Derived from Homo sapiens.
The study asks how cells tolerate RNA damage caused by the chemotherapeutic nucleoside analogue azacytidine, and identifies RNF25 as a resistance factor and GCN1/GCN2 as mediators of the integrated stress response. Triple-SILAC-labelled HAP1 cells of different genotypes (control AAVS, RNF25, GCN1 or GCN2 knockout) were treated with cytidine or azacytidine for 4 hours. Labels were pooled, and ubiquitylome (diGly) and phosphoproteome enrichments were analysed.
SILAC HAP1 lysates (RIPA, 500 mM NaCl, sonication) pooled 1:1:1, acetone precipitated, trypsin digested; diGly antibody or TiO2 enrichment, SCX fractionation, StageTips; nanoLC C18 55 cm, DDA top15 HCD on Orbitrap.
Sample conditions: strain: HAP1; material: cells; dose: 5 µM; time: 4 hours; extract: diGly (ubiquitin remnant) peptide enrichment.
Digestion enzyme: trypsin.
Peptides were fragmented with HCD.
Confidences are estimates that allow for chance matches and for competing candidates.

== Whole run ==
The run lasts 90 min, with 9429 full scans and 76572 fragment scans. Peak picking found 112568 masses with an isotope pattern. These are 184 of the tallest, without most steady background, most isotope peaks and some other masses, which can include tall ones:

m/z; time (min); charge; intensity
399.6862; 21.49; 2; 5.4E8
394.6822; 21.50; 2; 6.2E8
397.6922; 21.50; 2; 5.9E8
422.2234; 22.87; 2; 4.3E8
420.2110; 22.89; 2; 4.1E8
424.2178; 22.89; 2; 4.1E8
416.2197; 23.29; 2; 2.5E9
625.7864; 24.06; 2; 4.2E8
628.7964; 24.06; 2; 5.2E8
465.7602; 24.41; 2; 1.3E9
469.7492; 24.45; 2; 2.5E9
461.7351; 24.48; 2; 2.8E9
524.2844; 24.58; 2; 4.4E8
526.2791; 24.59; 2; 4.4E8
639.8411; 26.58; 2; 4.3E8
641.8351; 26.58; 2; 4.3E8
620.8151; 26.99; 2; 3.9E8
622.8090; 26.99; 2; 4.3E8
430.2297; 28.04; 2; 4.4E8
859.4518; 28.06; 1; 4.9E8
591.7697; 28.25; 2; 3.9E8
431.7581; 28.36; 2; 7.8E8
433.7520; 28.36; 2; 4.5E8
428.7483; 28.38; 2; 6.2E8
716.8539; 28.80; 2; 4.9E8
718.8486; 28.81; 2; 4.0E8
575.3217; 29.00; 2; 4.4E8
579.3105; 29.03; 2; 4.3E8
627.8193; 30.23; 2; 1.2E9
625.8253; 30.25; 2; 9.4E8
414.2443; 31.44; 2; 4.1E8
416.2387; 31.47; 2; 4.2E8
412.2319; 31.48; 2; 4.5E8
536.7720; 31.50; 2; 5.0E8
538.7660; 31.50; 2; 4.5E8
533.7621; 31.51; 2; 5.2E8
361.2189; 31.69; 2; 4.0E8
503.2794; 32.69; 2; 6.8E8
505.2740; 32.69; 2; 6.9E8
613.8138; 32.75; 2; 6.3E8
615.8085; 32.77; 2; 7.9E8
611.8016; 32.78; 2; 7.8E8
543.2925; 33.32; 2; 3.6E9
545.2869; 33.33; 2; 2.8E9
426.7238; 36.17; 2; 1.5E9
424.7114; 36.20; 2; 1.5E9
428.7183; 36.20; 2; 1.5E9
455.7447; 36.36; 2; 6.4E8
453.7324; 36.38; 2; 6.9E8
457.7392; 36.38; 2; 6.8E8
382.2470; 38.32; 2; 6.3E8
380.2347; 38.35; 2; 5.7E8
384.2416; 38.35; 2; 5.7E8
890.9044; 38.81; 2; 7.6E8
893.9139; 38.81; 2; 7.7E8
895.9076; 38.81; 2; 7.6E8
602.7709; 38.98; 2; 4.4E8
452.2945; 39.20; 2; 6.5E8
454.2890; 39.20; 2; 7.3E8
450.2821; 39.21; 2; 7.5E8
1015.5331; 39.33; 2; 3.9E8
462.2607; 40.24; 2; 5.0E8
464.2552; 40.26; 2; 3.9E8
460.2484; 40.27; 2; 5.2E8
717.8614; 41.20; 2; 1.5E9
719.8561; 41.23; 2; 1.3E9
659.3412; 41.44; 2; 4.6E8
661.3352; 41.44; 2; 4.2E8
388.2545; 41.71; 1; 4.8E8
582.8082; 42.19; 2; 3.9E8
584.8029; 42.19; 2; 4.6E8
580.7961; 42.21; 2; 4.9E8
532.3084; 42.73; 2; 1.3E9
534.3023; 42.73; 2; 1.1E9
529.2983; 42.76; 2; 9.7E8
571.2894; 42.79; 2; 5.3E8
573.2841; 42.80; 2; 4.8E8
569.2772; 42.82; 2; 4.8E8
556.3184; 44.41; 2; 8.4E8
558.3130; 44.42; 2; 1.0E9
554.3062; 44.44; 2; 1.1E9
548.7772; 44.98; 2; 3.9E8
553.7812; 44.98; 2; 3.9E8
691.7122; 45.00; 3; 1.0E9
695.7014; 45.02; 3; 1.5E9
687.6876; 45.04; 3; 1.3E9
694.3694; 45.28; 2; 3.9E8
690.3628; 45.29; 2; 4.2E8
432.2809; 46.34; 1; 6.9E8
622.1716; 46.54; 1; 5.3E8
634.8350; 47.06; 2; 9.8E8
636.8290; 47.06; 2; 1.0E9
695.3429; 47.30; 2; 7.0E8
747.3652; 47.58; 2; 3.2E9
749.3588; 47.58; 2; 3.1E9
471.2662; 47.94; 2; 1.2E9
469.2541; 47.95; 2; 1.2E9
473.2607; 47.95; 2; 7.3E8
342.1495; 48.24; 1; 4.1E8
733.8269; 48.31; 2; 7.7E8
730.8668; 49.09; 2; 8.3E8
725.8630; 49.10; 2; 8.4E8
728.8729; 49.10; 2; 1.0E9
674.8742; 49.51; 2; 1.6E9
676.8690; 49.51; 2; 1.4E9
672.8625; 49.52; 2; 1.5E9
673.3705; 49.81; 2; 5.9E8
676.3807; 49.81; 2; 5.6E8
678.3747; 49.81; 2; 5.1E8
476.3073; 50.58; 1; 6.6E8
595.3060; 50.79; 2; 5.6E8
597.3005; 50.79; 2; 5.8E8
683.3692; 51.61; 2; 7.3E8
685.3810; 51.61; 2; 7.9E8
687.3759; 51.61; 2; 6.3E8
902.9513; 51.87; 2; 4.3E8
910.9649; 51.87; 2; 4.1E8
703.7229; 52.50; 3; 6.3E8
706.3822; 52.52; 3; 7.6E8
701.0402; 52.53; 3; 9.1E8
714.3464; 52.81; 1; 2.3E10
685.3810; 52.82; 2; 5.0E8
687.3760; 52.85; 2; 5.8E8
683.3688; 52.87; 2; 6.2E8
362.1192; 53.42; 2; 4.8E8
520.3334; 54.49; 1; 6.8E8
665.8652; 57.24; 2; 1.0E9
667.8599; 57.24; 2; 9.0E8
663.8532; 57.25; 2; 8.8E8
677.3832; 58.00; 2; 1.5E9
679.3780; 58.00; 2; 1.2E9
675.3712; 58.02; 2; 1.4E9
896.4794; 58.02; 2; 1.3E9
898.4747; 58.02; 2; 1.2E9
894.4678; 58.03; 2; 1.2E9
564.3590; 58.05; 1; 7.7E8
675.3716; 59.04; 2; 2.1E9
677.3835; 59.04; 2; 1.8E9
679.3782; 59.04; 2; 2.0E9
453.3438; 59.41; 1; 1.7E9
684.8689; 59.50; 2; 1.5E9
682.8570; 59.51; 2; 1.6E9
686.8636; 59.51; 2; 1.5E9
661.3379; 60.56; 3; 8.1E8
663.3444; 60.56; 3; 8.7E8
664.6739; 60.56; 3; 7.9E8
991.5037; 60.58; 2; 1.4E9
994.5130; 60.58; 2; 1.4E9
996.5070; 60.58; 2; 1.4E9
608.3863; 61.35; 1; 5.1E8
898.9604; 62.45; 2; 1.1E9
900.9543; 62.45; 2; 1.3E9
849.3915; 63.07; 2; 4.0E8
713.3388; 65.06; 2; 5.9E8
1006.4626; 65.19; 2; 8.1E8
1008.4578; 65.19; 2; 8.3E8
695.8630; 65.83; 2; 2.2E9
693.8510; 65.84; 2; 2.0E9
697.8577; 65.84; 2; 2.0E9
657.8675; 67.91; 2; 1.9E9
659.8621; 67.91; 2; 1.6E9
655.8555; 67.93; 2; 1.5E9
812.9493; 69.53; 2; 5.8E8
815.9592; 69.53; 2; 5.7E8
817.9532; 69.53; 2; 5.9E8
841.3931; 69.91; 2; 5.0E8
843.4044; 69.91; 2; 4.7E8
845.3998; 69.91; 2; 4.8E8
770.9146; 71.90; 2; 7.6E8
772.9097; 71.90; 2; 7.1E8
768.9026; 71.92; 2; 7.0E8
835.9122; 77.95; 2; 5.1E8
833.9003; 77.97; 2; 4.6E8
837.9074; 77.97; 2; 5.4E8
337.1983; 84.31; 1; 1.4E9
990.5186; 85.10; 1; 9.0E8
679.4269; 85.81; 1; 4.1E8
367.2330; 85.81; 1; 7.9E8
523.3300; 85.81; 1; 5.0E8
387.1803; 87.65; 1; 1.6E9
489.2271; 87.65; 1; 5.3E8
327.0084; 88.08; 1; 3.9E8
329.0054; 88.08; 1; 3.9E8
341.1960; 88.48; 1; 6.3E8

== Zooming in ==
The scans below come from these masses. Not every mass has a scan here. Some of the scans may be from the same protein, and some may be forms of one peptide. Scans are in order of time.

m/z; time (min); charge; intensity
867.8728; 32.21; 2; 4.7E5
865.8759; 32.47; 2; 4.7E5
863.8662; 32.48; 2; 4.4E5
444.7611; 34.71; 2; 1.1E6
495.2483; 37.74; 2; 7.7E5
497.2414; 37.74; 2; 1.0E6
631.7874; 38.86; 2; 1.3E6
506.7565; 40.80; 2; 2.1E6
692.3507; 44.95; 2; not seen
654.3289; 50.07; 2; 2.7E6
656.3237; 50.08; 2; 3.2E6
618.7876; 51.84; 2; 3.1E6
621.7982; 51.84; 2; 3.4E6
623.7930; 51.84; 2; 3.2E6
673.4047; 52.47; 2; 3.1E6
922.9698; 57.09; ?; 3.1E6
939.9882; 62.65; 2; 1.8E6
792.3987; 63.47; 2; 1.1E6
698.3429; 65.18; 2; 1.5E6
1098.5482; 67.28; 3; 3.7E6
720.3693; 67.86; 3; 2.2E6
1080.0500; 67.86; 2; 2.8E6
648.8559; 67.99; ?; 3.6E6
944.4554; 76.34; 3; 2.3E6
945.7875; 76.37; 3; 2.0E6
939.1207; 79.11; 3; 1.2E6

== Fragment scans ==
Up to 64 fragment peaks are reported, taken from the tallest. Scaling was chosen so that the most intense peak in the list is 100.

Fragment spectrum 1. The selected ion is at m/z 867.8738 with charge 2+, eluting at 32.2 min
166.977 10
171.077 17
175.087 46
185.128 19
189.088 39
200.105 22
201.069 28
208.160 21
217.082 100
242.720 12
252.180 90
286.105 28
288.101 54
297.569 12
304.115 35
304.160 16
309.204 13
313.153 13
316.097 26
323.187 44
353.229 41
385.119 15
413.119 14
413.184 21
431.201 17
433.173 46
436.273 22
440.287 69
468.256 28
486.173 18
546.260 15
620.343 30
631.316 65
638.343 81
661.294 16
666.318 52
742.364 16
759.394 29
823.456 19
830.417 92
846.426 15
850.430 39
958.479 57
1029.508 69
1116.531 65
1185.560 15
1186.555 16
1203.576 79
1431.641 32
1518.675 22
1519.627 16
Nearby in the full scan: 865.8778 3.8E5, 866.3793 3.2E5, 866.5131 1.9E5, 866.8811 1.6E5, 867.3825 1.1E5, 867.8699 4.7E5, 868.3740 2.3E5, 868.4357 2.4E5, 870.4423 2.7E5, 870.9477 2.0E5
Fragment assignments: a2 = 189.088 | AQ internal = 200.105 | b2 = 217.082 | y2 = 252.180 | b3-18 = 286.105 | SC[+125.0477]-28 internal = 288.101 | b3 = 304.115 | SC[+125.0477] internal = 316.097 | y3 = 353.229 | y4 = 468.256 | y5 = 631.316 | y7 = 830.417 | y8 = 958.479 | y9 = 1029.508 | y10 = 1116.531 | y11-18 = 1185.560 | y11-17 = 1186.555 | y11 = 1203.576 | y12 = 1431.641 | y13 = 1518.675
ID: TDSC[+125.0477]SSAQAQYDTPK[+8.0142], 0.90
Protein: Discoidin, CUB and LCCL domain-containing protein 2 (DCBLD2, Q96PD2)

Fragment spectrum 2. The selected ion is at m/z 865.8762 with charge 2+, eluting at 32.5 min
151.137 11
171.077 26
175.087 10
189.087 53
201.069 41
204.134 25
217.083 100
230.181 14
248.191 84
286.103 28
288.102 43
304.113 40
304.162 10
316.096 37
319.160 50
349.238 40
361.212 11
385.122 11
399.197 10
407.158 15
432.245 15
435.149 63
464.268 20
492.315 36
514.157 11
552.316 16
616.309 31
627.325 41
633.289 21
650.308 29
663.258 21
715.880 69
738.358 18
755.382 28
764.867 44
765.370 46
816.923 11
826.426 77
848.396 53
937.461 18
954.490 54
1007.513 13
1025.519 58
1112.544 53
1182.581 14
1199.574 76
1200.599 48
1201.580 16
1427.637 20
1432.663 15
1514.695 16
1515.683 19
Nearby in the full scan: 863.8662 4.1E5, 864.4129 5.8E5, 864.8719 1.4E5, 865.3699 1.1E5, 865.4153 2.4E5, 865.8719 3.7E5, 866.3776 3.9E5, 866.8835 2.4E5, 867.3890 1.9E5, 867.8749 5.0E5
Compared with scan 1, the neutral mass is about 4.00 Da lighter. Recurring here: scan 1's b2 and b3. Moved by the same mass: that scan's y2 to 248.191, y3 to 349.238, y4 to 464.268, y5 to 627.325, y7 to 826.426.
Fragment assignments: y1 = 151.137 | a2 = 189.087 | b2 = 217.083 | y2-18 = 230.181 | y2 = 248.191 | b3-18 = 286.103 | SC[+125.0477]-28 internal = 288.102 | b3 = 304.113 | SC[+125.0477] internal = 316.096 | y3 = 349.238 | AQAQ internal = 399.197 | QYD internal = 407.158 | y4 = 464.268 | b4-18 = 514.157 | y5 = 627.325 | y6-17 = 738.358 | y6 = 755.382 | y7 = 826.426 | y8-17 = 937.461 | y8 = 954.490 | y9-18 = 1007.513 | y9 = 1025.519 | y10 = 1112.544 | y11 = 1199.574 | y12 = 1427.637 | y13 = 1514.695
ID: TDSC[+125.0477]SSAQAQYDTPK[+4.0251], 0.90
Protein: Discoidin, CUB and LCCL domain-containing protein 2 (DCBLD2, Q96PD2)

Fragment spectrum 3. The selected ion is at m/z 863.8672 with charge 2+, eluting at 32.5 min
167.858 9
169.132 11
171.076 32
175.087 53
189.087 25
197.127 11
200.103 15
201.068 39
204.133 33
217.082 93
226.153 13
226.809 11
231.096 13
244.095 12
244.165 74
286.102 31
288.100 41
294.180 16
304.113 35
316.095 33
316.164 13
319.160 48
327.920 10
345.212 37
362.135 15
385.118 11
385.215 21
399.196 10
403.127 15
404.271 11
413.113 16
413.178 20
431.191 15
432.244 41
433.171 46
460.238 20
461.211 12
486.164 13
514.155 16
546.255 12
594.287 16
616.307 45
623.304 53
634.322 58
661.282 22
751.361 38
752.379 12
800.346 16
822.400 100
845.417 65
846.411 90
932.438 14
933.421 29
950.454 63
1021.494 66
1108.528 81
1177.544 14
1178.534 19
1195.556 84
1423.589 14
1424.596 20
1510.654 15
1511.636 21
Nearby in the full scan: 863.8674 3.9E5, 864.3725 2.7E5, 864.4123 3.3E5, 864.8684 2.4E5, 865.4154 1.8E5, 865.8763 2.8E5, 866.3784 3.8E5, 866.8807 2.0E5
Relative to scan 2, this peptide measures about 4.02 Da lighter. The peaks in common include scan 2's b2 and b3. Shifted by that mass: scan 2's y2 to 244.165, y3 to 345.212, y4 to 460.238, y5 to 623.304, y6 to 751.361.
Fragment assignments: a2 = 189.087 | AQ internal = 200.103 | b2 = 217.082 | y2-18 = 226.153 | y2 = 244.165 | b3-18 = 286.102 | SC[+125.0477]-28 internal = 288.100 | b3 = 304.113 | SC[+125.0477] internal = 316.095 | y3 = 345.212 | SC[+125.0477]S-18 internal = 385.118 | AQAQ internal = 399.196 | SC[+125.0477]S internal = 403.127 | y4 = 460.238 | b4-18 = 514.155 | y10-17(2+) = 546.255 | y5 = 623.304 | y6 = 751.361 | y7 = 822.400 | y8-18 = 932.438 | y8-17 = 933.421 | y8 = 950.454 | y9 = 1021.494 | y10 = 1108.528 | y11-18 = 1177.544 | y11-17 = 1178.534 | y11 = 1195.556 | y13 = 1510.654
ID: TDSC[+125.0477]SSAQAQYDTPK, 0.90
Protein: Discoidin, CUB and LCCL domain-containing protein 2 (DCBLD2, Q96PD2)

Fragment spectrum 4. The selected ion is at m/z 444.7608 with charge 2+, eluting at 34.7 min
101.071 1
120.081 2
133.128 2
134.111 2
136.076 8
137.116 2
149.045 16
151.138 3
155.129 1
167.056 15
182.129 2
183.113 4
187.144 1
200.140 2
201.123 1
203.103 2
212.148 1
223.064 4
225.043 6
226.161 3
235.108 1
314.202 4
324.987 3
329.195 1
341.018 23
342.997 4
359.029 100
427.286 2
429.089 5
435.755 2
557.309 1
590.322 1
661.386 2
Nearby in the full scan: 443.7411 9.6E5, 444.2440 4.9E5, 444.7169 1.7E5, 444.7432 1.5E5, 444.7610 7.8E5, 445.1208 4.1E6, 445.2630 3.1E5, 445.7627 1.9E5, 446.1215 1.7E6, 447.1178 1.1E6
Fragment assignments: a1 = 101.071 | y1-18 = 133.128 | y1-17 = 134.111 | Y immonium = 136.076 | y1 = 151.138 | a2 = 200.140 | y2 = 314.202 | y3 = 427.286 | precursor-18(2+) = 435.755 | b5-18 = 557.309 | y5 = 661.386
ID: QVAYIYK(+4), 0.80
Protein: Adenylyl cyclase-associated protein 1 (CAP1, Q01518), if the peptide is right

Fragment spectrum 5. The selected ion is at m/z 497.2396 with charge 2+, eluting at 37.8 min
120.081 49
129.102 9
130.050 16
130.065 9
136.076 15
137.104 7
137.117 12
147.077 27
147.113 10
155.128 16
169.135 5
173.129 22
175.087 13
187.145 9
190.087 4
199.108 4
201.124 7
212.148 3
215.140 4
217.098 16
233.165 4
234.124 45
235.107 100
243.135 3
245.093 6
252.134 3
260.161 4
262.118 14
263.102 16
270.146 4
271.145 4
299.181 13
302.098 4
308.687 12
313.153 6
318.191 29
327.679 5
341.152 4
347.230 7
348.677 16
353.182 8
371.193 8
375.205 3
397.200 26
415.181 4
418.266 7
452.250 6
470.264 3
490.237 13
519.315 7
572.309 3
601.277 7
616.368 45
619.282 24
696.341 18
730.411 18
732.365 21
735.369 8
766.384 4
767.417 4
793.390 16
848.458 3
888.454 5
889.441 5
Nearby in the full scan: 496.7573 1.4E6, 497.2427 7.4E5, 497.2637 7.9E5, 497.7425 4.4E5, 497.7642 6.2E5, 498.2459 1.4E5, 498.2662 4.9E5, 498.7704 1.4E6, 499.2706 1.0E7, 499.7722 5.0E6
Fragment assignments: F immonium = 120.081 | Y immonium = 136.076 | y1-18 = 137.117 | y1 = 155.128 | a2 = 234.124 | b2-17 = 245.093 | b2 = 262.118 | EGD internal = 302.098 | y2 = 318.191 | b3 = 375.205 | IEGD internal = 415.181 | y4 = 490.237 | y5-18 = 601.277 | y5 = 619.282 | y6 = 732.365
ID: NFIEGDYK(+8), 0.99
Protein: Endophilin-B1 (SH3GLB1, Q9Y371)

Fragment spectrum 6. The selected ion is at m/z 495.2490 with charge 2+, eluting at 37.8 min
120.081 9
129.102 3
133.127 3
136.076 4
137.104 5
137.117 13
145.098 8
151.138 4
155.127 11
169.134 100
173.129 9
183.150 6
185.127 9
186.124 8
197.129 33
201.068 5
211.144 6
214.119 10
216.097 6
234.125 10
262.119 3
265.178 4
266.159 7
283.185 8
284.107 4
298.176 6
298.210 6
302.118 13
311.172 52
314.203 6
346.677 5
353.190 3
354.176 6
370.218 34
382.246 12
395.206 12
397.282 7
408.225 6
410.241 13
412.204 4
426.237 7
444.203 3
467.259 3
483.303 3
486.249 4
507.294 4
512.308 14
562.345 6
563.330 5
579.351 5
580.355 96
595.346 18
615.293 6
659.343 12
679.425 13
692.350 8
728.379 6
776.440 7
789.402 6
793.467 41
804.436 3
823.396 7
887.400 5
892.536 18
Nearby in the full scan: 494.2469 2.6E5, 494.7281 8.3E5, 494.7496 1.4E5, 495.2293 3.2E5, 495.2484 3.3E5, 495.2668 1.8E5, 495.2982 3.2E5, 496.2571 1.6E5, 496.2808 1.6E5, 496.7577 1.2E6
Relative to scan 5, the neutral mass is about 3.98 Da lighter. Recurring here: that scan's b2. Moved by the same mass: scan 5's y2 to 314.203, y4 to 486.249, y5 to 615.293, y6 to 728.379.
Fragment assignments: F immonium = 120.081 | y1-18 = 133.127 | Y immonium = 136.076 | y1 = 151.138 | a2 = 234.125 | b2 = 262.119 | y2 = 314.203 | y3-17 = 412.204 | y4 = 486.249 | y5 = 615.293 | y6 = 728.379
ID: NFIEGDYK(+4), 0.75
Protein: Endophilin-B1 (SH3GLB1, Q9Y371), if the peptide is right

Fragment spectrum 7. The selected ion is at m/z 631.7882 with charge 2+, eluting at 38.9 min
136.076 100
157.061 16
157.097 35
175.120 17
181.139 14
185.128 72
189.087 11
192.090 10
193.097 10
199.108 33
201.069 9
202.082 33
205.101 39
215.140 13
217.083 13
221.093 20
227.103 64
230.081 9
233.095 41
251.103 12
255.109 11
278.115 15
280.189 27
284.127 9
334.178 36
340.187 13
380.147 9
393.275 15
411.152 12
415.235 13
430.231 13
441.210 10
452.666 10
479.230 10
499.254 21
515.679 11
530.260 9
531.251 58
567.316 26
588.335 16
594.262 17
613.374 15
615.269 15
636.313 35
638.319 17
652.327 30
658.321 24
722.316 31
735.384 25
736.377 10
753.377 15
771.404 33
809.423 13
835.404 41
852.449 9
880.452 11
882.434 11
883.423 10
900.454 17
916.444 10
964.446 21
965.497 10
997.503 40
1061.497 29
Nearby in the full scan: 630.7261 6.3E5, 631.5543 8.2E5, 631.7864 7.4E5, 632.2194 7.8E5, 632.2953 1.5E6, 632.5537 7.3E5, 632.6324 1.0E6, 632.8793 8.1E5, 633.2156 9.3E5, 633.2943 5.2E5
Fragment assignments: y1 = 185.128 | b2 = 202.082 | PEI internal = 340.187 | b4-17 = 411.152 | y3-64 = 415.235 | y3 = 479.230 | y8-64(2+) = 499.254 | y4-64 = 530.260 | y8(2+) = 531.251 | y4 = 594.262 | y5-64 = 658.321 | y5 = 722.316 | y6-64 = 771.404 | y6 = 835.404 | y7 = 964.446 | y8-64 = 997.503 | y8 = 1061.497
ID: SNPEIQDFM(ox)R(+10), 0.99
Protein: Beta-hexosaminidase subunit alpha (HEXA, P06865)

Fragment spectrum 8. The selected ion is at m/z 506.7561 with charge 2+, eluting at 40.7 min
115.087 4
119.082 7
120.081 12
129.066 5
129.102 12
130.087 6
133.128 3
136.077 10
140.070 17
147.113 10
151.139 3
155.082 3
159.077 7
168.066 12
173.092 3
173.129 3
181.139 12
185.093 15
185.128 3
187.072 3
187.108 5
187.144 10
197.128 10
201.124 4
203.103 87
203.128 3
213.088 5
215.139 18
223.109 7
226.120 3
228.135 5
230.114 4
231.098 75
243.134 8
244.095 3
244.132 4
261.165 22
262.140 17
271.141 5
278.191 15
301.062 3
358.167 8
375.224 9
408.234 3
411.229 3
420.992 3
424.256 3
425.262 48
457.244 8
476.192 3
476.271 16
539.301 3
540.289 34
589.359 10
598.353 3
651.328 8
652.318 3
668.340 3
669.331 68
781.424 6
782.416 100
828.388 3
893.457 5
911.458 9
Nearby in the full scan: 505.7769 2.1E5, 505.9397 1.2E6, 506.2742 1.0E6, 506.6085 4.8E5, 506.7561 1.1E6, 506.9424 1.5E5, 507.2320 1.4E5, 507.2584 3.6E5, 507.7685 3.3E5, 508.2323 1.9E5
Fragment assignments: F immonium = 120.081 | y1 = 181.139 | a2 = 203.103 | b2-18 = 213.088 | EI-28 internal = 215.139 | b2 = 231.098 | EI internal = 243.134 | y2-17 = 261.165 | y2 = 278.191 | y3-17 = 408.234 | y3 = 425.262 | y4 = 540.289 | y5 = 669.331 | y6 = 782.416 | y7 = 911.458
ID: TEIEDFPR(+6), 0.99
Protein: Beta-hexosaminidase subunit alpha (HEXA, P06865)

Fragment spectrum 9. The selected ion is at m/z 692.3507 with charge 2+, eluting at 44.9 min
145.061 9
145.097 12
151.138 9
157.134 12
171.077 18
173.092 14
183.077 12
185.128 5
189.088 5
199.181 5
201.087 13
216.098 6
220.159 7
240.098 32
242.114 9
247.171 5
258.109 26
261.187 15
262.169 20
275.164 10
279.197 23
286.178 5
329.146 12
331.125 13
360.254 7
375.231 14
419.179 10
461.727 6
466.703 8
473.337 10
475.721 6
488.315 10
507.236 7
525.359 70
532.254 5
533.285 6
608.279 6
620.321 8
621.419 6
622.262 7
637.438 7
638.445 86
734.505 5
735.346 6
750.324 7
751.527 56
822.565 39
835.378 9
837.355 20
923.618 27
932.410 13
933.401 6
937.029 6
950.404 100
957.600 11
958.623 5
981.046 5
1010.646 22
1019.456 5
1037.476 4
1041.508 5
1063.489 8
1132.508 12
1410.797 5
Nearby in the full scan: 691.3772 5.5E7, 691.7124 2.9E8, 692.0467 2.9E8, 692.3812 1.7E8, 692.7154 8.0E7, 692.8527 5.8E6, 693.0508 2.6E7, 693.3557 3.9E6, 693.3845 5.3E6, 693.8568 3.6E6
Fragment assignments: none made
ID: unidentified

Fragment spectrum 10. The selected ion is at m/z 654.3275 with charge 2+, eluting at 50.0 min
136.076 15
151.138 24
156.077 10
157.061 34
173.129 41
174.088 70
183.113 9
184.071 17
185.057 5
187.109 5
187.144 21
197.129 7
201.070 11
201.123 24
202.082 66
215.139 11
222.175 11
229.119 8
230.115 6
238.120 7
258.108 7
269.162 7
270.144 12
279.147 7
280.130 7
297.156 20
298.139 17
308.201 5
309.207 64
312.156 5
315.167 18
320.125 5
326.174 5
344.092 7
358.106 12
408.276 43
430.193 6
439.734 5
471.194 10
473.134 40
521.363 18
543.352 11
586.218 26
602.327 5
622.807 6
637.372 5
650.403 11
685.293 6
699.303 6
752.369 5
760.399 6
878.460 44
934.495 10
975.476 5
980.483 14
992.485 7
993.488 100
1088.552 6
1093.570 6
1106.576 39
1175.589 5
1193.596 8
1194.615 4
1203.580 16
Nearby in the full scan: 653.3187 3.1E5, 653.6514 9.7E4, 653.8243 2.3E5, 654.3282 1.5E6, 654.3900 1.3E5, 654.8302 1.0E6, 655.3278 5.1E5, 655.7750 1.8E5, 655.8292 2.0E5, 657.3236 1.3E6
Fragment assignments: y1 = 151.138 | SL-28 internal = 173.129 | a2 = 174.088 | SL-18 internal = 183.113 | b2-18 = 184.071 | b2-17 = 185.057 | VS internal = 187.109 | SL internal = 201.123 | b2 = 202.082 | y2 = 222.175 | LD internal = 229.119 | b3-18 = 297.156 | b3-17 = 298.139 | y3 = 309.207 | b3 = 315.167 | DC[+125.0477] internal = 344.092 | C[+125.0477]E internal = 358.106 | y4 = 408.276 | b4 = 430.193 | y7(2+) = 439.734 | C[+125.0477]EI internal = 471.194 | DC[+125.0477]E internal = 473.134 | y5 = 521.363 | LDC[+125.0477]E internal = 586.218 | y6 = 650.403 | y7 = 878.460 | y8-18 = 975.476 | y8 = 993.488 | y9-18 = 1088.552 | y9 = 1106.576 | y10-18 = 1175.589 | y10 = 1193.596
ID: NSLDC[+125.0477]EIVSAK[+4.0251], 0.90
Protein: Adenylyl cyclase-associated protein 1 (CAP1, Q01518)

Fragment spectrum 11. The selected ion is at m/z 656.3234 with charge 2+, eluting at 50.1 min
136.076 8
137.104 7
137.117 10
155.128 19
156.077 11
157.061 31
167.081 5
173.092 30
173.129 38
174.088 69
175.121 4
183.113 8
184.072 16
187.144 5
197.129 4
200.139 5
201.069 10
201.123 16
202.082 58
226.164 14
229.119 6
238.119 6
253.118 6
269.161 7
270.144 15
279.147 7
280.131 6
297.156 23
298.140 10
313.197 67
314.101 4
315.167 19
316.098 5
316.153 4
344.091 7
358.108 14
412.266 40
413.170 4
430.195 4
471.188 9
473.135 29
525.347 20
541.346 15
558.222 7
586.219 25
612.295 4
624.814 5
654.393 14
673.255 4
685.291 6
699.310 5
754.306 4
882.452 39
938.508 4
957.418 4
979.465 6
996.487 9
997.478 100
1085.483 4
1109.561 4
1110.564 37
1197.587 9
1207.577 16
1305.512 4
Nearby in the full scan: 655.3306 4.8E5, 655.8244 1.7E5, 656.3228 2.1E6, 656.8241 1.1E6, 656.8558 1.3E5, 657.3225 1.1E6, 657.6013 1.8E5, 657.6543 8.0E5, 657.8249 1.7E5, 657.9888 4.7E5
Compared with scan 10, this peptide measures about 3.99 Da heavier. The peaks in common include scan 10's b2, b3 and b4. Moved by the same mass: scan 10's y1 to 155.128, y2 to 226.164, y3 to 313.197, y4 to 412.266, y5 to 525.347.
Fragment assignments: y1-18 = 137.117 | y1 = 155.128 | SL-28 internal = 173.129 | a2 = 174.088 | SL-18 internal = 183.113 | b2-18 = 184.072 | SL internal = 201.123 | b2 = 202.082 | y2 = 226.164 | LD internal = 229.119 | b3-18 = 297.156 | b3-17 = 298.140 | y3 = 313.197 | b3 = 315.167 | DC[+125.0477]-28 internal = 316.098 | SLD internal = 316.153 | DC[+125.0477] internal = 344.091 | C[+125.0477]E internal = 358.108 | y4 = 412.266 | b4-17 = 413.170 | b4 = 430.195 | DC[+125.0477]E internal = 473.135 | y5 = 525.347 | LDC[+125.0477]E internal = 586.219 | y6 = 654.393 | y7 = 882.452 | y8-18 = 979.465 | y8 = 997.478 | y9 = 1110.564 | y10 = 1197.587
ID: NSLDC[+125.0477]EIVSAK[+8.0142], 0.90
Protein: Adenylyl cyclase-associated protein 1 (CAP1, Q01518)

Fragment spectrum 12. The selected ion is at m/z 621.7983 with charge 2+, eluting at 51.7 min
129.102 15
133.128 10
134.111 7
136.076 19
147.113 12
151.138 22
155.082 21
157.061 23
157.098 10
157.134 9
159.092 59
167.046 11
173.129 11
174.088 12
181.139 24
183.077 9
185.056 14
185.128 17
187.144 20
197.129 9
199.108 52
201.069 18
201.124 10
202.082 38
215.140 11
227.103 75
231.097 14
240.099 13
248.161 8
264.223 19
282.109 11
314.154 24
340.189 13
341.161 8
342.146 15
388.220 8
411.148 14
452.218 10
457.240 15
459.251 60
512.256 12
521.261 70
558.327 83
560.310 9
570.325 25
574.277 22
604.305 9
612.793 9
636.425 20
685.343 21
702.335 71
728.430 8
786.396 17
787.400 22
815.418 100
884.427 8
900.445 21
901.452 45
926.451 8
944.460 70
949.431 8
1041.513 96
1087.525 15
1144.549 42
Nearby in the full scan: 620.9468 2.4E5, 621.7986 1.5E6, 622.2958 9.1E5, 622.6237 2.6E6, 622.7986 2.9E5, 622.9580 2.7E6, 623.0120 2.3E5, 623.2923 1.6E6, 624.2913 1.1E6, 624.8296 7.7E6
Compared with scan 7, the neutral mass is about 19.98 Da lighter. Recurring here: that scan's b2. Shifted by that mass: scan 7's y3 to 459.251, y4 to 574.277, y5 to 702.335, y6 to 815.418, y7 to 944.460.
Fragment assignments: a2 = 174.088 | y1 = 181.139 | b2-17 = 185.056 | b2 = 202.082 | b3-17 = 282.109 | PEI internal = 340.189 | b4-17 = 411.148 | y3 = 459.251 | y8-18(2+) = 512.256 | y8(2+) = 521.261 | y4 = 574.277 | precursor-18(2+) = 612.793 | y5 = 702.335 | y6 = 815.418 | y7-18 = 926.451 | y7 = 944.460 | y8 = 1041.513
ID: SNPEIQDFMR(+6), 0.99
Protein: Beta-hexosaminidase subunit alpha (HEXA, P06865)

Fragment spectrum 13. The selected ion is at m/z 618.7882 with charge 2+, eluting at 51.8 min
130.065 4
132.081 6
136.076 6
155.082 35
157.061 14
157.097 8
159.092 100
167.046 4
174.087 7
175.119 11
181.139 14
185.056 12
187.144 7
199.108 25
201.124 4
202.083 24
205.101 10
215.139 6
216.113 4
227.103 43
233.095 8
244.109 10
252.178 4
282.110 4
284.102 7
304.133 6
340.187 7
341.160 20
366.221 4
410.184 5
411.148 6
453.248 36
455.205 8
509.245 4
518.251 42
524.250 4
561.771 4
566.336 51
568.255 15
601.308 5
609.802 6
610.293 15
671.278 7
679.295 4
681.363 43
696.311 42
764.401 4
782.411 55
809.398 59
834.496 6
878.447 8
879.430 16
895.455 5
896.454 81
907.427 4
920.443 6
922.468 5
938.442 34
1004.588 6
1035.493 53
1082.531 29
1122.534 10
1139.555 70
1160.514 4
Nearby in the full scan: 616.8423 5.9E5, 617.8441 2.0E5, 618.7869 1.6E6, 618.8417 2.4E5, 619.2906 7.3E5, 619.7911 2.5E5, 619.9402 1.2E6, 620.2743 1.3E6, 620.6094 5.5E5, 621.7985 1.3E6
Relative to scan 12, this peptide measures about 6.02 Da lighter. Shared peaks include scan 12's b2. Moved by the same mass: scan 12's y1 to 175.119, y4 to 568.255, y5 to 696.311, y6 to 809.398, y7 to 938.442.
Fragment assignments: a2 = 174.087 | y1 = 175.119 | b2-17 = 185.056 | b2 = 202.083 | b3-17 = 282.110 | PEI internal = 340.187 | b4-17 = 411.148 | y8-18(2+) = 509.245 | y8(2+) = 518.251 | y4 = 568.255 | y5 = 696.311 | y6 = 809.398 | y7 = 938.442 | y8 = 1035.493
ID: SNPEIQDFMR, 0.99
Protein: Beta-hexosaminidase subunit alpha (HEXA, P06865)

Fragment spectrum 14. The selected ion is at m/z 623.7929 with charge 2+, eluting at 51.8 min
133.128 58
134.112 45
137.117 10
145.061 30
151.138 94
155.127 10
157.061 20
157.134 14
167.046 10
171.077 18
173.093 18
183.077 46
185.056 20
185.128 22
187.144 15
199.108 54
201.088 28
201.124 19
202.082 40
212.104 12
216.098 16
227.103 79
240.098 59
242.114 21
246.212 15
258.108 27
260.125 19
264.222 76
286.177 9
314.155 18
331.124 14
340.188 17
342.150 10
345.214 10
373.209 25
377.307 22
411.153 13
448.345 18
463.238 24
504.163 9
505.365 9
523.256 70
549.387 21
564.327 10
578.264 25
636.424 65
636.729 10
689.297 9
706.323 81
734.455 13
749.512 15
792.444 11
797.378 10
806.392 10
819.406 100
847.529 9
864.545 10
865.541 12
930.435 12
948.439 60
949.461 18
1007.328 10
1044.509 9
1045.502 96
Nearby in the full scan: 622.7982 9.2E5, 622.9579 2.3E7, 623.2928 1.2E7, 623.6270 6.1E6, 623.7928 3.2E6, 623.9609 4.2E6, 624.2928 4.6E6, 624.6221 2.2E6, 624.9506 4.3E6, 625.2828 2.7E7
Relative to scan 13, this peptide measures about 10.01 Da heavier. The peaks in common include scan 13's b2. Shifted by that mass: scan 13's y1 to 185.128, y4 to 578.264, y5 to 706.323, y6 to 819.406, y7 to 948.439.
Fragment assignments: b2-17 = 185.056 | y1 = 185.128 | b2 = 202.082 | PEI internal = 340.188 | b4-17 = 411.153 | y3 = 463.238 | y8(2+) = 523.256 | y4 = 578.264 | y5-17 = 689.297 | y5 = 706.323 | y6 = 819.406 | y7-18 = 930.435 | y7 = 948.439 | y8 = 1045.502
ID: SNPEIQDFMR(+10), 0.99
Protein: Beta-hexosaminidase subunit alpha (HEXA, P06865)

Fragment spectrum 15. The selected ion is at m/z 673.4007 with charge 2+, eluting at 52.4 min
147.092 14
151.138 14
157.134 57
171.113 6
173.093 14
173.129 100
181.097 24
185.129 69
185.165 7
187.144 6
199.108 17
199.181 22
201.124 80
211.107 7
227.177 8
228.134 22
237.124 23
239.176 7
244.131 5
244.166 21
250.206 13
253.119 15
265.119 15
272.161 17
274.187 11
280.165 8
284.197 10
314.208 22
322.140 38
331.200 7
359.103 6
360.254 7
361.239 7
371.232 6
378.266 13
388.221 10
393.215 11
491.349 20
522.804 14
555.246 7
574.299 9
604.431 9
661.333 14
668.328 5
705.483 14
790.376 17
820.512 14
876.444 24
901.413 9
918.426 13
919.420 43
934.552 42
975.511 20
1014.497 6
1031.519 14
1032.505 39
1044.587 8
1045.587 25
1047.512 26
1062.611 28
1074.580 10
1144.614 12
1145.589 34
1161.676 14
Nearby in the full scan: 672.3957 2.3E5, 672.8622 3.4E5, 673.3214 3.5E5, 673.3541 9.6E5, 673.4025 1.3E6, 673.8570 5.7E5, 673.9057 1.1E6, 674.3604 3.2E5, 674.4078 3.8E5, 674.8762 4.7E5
Fragment assignments: y1 = 151.138 | a2 = 157.134 | b2 = 185.129 | y2 = 250.206 | b3 = 284.197 | y3-18 = 360.254 | y3-17 = 361.239 | y3 = 378.266 | y4 = 491.349 | y9-18(2+) = 522.804 | y5 = 604.431 | y6 = 705.483 | y7 = 820.512 | y8 = 934.552 | y9-17 = 1045.587 | y9 = 1062.611 | y10 = 1161.676
ID: ALVQNDTLLQVK(+4), 0.99
Protein: Histone H1.10 (H1-10, Q92522)

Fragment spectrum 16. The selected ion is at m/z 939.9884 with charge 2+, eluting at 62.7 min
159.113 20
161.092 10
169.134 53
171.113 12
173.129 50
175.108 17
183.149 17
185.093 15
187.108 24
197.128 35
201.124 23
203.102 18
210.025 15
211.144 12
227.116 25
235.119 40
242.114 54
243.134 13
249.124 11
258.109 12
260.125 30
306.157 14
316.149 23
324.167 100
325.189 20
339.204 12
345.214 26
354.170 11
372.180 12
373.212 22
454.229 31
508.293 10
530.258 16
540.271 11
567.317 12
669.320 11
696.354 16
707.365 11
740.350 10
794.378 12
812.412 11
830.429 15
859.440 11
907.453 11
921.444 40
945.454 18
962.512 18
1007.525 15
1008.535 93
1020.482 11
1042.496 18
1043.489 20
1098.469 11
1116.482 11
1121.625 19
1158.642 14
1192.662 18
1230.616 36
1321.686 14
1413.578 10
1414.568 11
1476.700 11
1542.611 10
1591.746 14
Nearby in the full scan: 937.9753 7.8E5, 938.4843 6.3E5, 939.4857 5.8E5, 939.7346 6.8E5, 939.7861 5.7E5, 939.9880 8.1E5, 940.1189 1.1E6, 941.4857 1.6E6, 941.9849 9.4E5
Fragment assignments: a2 = 159.113 | b2 = 187.108 | b3 = 316.149 | b5-18 = 540.271 | b6-18 = 669.320 | b7-18 = 740.350 | y8 = 812.412 | y10 = 1008.535 | y11 = 1121.625 | y12 = 1192.662 | y13 = 1321.686
ID: SVELEEALPVTTAEGMAK(+4), 0.90
Protein: Histone H1.10 (H1-10, Q92522)

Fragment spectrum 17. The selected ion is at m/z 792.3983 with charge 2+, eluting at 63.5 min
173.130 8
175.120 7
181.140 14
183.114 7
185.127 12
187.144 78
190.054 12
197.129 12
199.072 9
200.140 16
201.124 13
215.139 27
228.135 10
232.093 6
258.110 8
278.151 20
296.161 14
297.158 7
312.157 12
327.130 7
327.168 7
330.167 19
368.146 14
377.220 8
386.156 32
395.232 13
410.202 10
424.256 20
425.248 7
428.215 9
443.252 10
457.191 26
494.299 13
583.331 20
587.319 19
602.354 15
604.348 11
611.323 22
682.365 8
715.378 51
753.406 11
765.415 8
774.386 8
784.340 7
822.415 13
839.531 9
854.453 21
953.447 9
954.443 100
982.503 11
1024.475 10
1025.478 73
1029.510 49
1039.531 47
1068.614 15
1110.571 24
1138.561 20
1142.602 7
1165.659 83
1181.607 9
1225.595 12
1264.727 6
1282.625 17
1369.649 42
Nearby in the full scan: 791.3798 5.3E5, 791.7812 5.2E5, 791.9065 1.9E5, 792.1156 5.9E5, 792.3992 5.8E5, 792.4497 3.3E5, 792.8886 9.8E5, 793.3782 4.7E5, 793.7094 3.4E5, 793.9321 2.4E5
Fragment assignments: y1 = 185.127 | a2 = 187.144 | b2-18 = 197.129 | b2 = 215.139 | SGS internal = 232.093 | b5-18 = 428.215 | y4 = 611.323 | y7 = 954.443 | y8 = 1025.478 | y9 = 1138.561 | y10 = 1225.595 | y11 = 1282.625 | y12 = 1369.649
ID: TLSGSIAPMDVC[+125.0477]VR[+10.0083], 0.90
Protein: N-acetylglucosamine-6-phosphate deacetylase (AMDHD2, Q9Y303)

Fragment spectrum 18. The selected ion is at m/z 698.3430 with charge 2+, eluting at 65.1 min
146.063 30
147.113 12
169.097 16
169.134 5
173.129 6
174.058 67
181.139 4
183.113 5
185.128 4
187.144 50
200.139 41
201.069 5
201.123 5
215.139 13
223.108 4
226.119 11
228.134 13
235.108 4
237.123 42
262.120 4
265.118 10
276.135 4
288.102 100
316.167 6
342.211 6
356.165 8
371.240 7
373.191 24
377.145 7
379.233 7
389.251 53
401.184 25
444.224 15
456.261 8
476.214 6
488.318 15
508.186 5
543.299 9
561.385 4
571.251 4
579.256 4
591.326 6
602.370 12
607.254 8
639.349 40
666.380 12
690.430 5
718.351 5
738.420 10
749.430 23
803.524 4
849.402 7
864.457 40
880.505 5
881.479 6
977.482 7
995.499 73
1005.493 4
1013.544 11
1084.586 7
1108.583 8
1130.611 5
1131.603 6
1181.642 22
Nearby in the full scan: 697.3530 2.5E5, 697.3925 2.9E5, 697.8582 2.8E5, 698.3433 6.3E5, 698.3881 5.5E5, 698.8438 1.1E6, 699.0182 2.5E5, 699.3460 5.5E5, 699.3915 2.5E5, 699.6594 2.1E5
Fragment assignments: a1 = 146.063 | y1 = 147.113 | b1 = 174.058 | NI-28 internal = 200.139 | NI internal = 228.134 | FN internal = 262.120 | b2 = 288.102 | VK(gg) internal = 342.211 | y2-18 = 371.240 | a3 = 373.191 | DFN internal = 377.145 | y2 = 389.251 | b3 = 401.184 | DFNV internal = 476.214 | y3 = 488.318 | MDFN internal = 508.186 | y5 = 749.430 | y6 = 864.457 | y7-18 = 977.482 | y7 = 995.499 | y8 = 1108.583
ID: (ac)-MNIMDFNVK(gg)K, 0.98
Protein: Endophilin-B1 (SH3GLB1, Q9Y371)

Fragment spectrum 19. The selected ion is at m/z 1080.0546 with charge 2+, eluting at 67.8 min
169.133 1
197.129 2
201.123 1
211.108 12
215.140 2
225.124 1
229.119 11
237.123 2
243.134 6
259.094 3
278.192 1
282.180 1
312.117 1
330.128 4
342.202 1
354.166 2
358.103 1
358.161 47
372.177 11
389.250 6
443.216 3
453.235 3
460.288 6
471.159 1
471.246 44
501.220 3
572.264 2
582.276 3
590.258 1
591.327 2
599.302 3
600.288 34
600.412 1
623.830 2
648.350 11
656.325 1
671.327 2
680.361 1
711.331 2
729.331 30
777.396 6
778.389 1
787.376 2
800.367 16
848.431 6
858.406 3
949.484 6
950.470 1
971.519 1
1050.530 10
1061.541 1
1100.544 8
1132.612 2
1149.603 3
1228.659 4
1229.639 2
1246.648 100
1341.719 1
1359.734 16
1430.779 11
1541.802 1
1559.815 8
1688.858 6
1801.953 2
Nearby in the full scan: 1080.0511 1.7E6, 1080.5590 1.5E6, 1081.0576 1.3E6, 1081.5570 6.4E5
Fragment assignments: PV-28 internal = 169.133 | PV internal = 197.129 | a2 = 201.123 | b2-18 = 211.108 | EL-28 internal = 215.140 | EL-18 internal = 225.124 | b2 = 229.119 | EL internal = 243.134 | EE internal = 259.094 | ALP internal = 282.180 | EEA internal = 330.128 | VEL internal = 342.202 | ELE-18 internal = 354.166 | b3 = 358.161 | ELE internal = 372.177 | y2 = 389.250 | LEEA internal = 443.216 | b4-18 = 453.235 | y3 = 460.288 | b4 = 471.246 | ELEE internal = 501.220 | b5-18 = 582.276 | y4 = 591.327 | PVTTAE internal = 599.302 | b5 = 600.288 | y11(2+) = 623.830 | y5 = 648.350 | b6 = 729.331 | y6 = 777.396 | b7 = 800.367 | y7 = 848.431 | y8 = 949.484 | y9 = 1050.530 | y10 = 1149.603 | y11 = 1246.648 | y12-18 = 1341.719 | y12 = 1359.734 | y13 = 1430.779 | y14-18 = 1541.802 | y14 = 1559.815 | y15 = 1688.858 | y16 = 1801.953
ID: (ac)-SVELEEALPVTTAEGMAK(gg)K, 0.99
Protein: Histone H1.10 (H1-10, Q92522)

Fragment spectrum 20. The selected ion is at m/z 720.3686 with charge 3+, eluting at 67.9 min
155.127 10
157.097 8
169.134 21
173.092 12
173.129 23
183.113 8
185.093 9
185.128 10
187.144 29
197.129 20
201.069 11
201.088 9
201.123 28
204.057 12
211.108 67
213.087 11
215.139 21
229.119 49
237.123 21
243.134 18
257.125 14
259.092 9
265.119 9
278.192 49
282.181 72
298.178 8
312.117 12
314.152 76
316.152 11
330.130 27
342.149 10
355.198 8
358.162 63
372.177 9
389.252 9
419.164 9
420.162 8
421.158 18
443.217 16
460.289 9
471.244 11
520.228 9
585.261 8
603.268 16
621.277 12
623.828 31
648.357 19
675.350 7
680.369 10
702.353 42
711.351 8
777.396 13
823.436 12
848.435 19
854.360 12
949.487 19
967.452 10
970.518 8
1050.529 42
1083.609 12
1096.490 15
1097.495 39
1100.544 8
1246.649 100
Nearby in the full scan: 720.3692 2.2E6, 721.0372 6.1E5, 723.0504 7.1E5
Same neutral mass as scan 19, in a different charge state and at about the same time. The peaks in common include that scan's y3, y5, y6, y7, y8, y9, y11 and y11(2+).
Fragment assignments: a2 = 201.123 | b2-18 = 211.108 | b2 = 229.119 | ALP internal = 282.181 | PVT internal = 298.178 | EEA internal = 330.130 | b3 = 358.162 | ELE internal = 372.177 | y2 = 389.252 | LEEA internal = 443.217 | y3 = 460.289 | b4 = 471.244 | y11(2+) = 623.828 | y5 = 648.357 | y12(2+) = 680.369 | y6 = 777.396 | y7 = 848.435 | y8 = 949.487 | y9 = 1050.529 | y11 = 1246.649
ID: (ac)-SVELEEALPVTTAEGMAK(gg)K, 0.65; (ac)-SVELEEALPVTTAEGMAKK(gg), 0.35
Too few site-determining ions to place the modification firmly.
Protein: Histone H1.10 (H1-10, Q92522)

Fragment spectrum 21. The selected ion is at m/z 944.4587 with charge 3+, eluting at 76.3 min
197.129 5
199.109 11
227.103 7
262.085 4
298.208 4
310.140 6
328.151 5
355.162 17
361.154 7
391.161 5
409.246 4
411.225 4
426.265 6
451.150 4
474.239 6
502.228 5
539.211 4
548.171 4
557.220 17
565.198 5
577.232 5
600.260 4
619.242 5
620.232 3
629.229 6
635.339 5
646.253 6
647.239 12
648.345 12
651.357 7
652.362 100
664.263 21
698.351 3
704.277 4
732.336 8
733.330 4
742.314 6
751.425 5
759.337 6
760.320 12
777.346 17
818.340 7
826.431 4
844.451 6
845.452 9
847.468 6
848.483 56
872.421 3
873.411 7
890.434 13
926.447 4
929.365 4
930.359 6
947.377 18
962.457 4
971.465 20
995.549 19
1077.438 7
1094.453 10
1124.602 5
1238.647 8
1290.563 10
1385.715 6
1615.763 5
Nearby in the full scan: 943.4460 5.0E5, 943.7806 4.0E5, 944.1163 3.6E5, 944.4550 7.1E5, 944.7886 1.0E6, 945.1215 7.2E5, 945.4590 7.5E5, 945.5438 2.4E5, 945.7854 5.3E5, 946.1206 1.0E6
Fragment assignments: PV internal = 197.129 | PT internal = 199.109 | PE internal = 227.103 | M(ox)N internal = 262.085 | y2 = 298.208 | PTE-18 internal = 310.140 | PTE internal = 328.151 | PEQ internal = 355.162 | M(ox)NV internal = 361.154 | FNE internal = 391.161 | y3-17 = 409.246 | y3 = 426.265 | b4 = 451.150 | M(ox)NVL internal = 474.239 | PEQF internal = 502.228 | b5-17 = 548.171 | PTEGGD internal = 557.220 | b5 = 565.198 | b6-64 = 600.260 | y5-17 = 635.339 | b6-18 = 646.253 | b6-17 = 647.239 | y5 = 652.362 | b6 = 664.263 | PVPEQF internal = 698.351 | y6 = 751.425 | b7-18 = 759.337 | b7-17 = 760.320 | b7 = 777.346 | b8-64 = 826.431 | y7 = 848.483 | y15(2+) = 872.421 | b8-17 = 873.411 | b8 = 890.434 | y17-18(2+) = 962.457 | y17(2+) = 971.465 | y8 = 995.549 | y9 = 1124.602 | y10 = 1238.647 | y11 = 1385.715
ID: SSEM(ox)NVLIPTEGGDFNEFPVPEQFK(+4), 0.90
Protein: Adenylyl cyclase-associated protein 1 (CAP1, Q01518)

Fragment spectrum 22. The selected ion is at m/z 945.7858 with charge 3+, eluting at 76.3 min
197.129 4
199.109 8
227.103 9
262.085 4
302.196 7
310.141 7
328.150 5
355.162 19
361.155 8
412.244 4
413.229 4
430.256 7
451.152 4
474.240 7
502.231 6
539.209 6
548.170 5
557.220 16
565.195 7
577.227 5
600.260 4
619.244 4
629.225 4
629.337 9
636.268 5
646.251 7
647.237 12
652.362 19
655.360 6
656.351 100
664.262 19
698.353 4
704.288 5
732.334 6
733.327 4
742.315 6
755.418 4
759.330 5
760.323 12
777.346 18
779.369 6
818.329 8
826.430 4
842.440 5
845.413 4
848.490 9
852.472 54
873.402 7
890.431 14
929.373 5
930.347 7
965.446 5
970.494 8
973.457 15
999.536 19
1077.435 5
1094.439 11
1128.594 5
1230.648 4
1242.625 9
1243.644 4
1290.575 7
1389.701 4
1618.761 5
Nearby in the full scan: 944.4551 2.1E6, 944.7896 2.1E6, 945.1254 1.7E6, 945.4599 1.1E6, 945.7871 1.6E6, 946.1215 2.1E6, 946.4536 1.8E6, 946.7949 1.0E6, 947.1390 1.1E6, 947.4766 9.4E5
Against scan 21, the neutral mass is about 3.98 Da heavier. Shared peaks include that scan's b4, b5, b6, b7 and b8. Shifted by that mass: that scan's y2 to 302.196, y3 to 430.256, y5 to 656.351, y6 to 755.418, y7 to 852.472.
Fragment assignments: PV internal = 197.129 | PT internal = 199.109 | PE internal = 227.103 | M(ox)N internal = 262.085 | y2 = 302.196 | PTE-18 internal = 310.141 | PTE internal = 328.150 | PEQ internal = 355.162 | M(ox)NV internal = 361.155 | y3-18 = 412.244 | y3-17 = 413.229 | y3 = 430.256 | b4 = 451.152 | M(ox)NVL internal = 474.240 | PEQF internal = 502.231 | b5-17 = 548.170 | PTEGGD internal = 557.220 | b5 = 565.195 | b6-64 = 600.260 | a6 = 636.268 | b6-18 = 646.251 | b6-17 = 647.237 | y5 = 656.351 | b6 = 664.262 | PVPEQF internal = 698.353 | y6 = 755.418 | b7-18 = 759.330 | b7-17 = 760.323 | b7 = 777.346 | b8-64 = 826.430 | y7 = 852.472 | b8-17 = 873.402 | b8 = 890.431 | y17(2+) = 973.457 | y8 = 999.536 | y9 = 1128.594 | y10 = 1242.625 | y11 = 1389.701 | y14 = 1618.761
ID: SSEM(ox)NVLIPTEGGDFNEFPVPEQFK(+8), 0.99
Protein: Adenylyl cyclase-associated protein 1 (CAP1, Q01518)

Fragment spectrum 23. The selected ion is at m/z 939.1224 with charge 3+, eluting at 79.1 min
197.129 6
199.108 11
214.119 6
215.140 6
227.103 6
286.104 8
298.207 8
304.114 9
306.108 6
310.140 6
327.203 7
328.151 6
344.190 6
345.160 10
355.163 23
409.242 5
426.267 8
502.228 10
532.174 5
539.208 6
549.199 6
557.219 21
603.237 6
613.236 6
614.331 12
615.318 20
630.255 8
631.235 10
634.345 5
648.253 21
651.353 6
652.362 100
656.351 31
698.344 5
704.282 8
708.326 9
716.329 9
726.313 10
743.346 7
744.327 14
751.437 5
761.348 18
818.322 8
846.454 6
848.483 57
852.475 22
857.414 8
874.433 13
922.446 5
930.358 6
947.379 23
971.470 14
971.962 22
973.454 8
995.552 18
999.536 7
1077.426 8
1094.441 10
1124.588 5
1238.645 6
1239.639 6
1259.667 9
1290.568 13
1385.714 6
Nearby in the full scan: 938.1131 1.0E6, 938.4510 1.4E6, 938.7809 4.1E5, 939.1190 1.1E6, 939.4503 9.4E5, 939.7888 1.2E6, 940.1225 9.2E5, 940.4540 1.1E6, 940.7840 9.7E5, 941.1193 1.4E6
Relative to scan 21, the neutral mass is about 16.01 Da lighter. The peaks in common include that scan's y3, y5, y6, y7, y8, y9, y10 and y11. Shifted by that mass: scan 21's b5 to 549.199, b7 to 761.348, b8 to 874.433.
Fragment assignments: PV internal = 197.129 | PT internal = 199.108 | NV internal = 214.119 | PE internal = 227.103 | b3-18 = 286.104 | y2 = 298.207 | b3 = 304.114 | PTE-18 internal = 310.140 | NVL internal = 327.203 | PTE internal = 328.151 | MNV internal = 345.160 | PEQ internal = 355.163 | y3-17 = 409.242 | y3 = 426.267 | PEQF internal = 502.228 | b5-17 = 532.174 | b5 = 549.199 | PTEGGD internal = 557.219 | b6-18 = 630.255 | b6-17 = 631.235 | y5-18 = 634.345 | y5 = 652.362 | b7-18 = 743.346 | b7-17 = 744.327 | y6 = 751.437 | b7 = 761.348 | y7 = 848.483 | b8-17 = 857.414 | b8 = 874.433 | b9 = 971.470 | y8 = 995.552 | y9 = 1124.588 | y10 = 1238.645 | y10+i = 1239.639 | y11 = 1385.714
ID: SSEMNVLIPTEGGDFNEFPVPEQFK(+4), 0.99
Protein: Adenylyl cyclase-associated protein 1 (CAP1, Q01518)

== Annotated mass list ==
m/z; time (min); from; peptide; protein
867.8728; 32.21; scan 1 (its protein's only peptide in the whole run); TDSC[+125.0477]SSAQAQYDTPK[+8.0142]; DCBLD2 (rests on one peptide)
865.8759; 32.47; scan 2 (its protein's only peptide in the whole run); TDSC[+125.0477]SSAQAQYDTPK[+4.0251]; DCBLD2 (rests on one peptide)
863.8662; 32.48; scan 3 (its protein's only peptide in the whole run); TDSC[+125.0477]SSAQAQYDTPK; DCBLD2 (rests on one peptide)
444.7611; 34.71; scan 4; QVAYIYK(+4) (uncertain); CAP1, if the peptide is right
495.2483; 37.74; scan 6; NFIEGDYK(+4) (uncertain); SH3GLB1, if the peptide is right
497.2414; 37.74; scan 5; NFIEGDYK(+8); SH3GLB1
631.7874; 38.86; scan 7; SNPEIQDFM(ox)R(+10); HEXA
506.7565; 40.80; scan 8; TEIEDFPR(+6); HEXA
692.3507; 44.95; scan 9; not assigned; -
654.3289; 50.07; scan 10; NSLDC[+125.0477]EIVSAK[+4.0251]; CAP1
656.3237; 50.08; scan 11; NSLDC[+125.0477]EIVSAK[+8.0142]; CAP1
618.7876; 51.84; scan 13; SNPEIQDFMR; HEXA
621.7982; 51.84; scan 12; SNPEIQDFMR(+6); HEXA
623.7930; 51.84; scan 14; SNPEIQDFMR(+10); HEXA
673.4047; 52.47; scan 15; ALVQNDTLLQVK(+4); H1-10
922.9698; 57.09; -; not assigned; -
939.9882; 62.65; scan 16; SVELEEALPVTTAEGMAK(+4); H1-10
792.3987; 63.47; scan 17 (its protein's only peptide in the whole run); TLSGSIAPMDVC[+125.0477]VR[+10.0083]; AMDHD2 (rests on one peptide)
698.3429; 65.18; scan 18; (ac)-MNIMDFNVK(gg)K; SH3GLB1
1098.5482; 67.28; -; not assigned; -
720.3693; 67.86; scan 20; (ac)-SVELEEALPVTTAEGMAK(gg)K (site uncertain); H1-10
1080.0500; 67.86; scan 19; (ac)-SVELEEALPVTTAEGMAK(gg)K; H1-10
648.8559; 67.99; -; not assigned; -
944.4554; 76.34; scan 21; SSEM(ox)NVLIPTEGGDFNEFPVPEQFK(+4); CAP1
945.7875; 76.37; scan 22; SSEM(ox)NVLIPTEGGDFNEFPVPEQFK(+8); CAP1
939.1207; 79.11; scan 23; SSEMNVLIPTEGGDFNEFPVPEQFK(+4); CAP1

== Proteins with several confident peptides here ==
- Scans 5 and 18: 2 peptides of Endophilin-B1 (SH3GLB1, Q9Y371). These scans cover residues 1-10 and 149-156 of its 365 residues. Scan 6 may belong here too.
- Scans 7, 8, 12, 13 and 14: 2 peptides of Beta-hexosaminidase subunit alpha (HEXA, P06865). These scans cover residues 159-166 and 331-340 of its 529 residues.
- Scans 10, 11, 21, 22 and 23: 2 peptides of Adenylyl cyclase-associated protein 1 (CAP1, Q01518). These scans cover residues 423-458 of its 475 residues. Scan 4 may belong here too.
- Scans 15, 16, 19 and 20: 3 peptides of Histone H1.10 (H1-10, Q92522). These scans cover residues 2-20 and 95-106 of its 213 residues.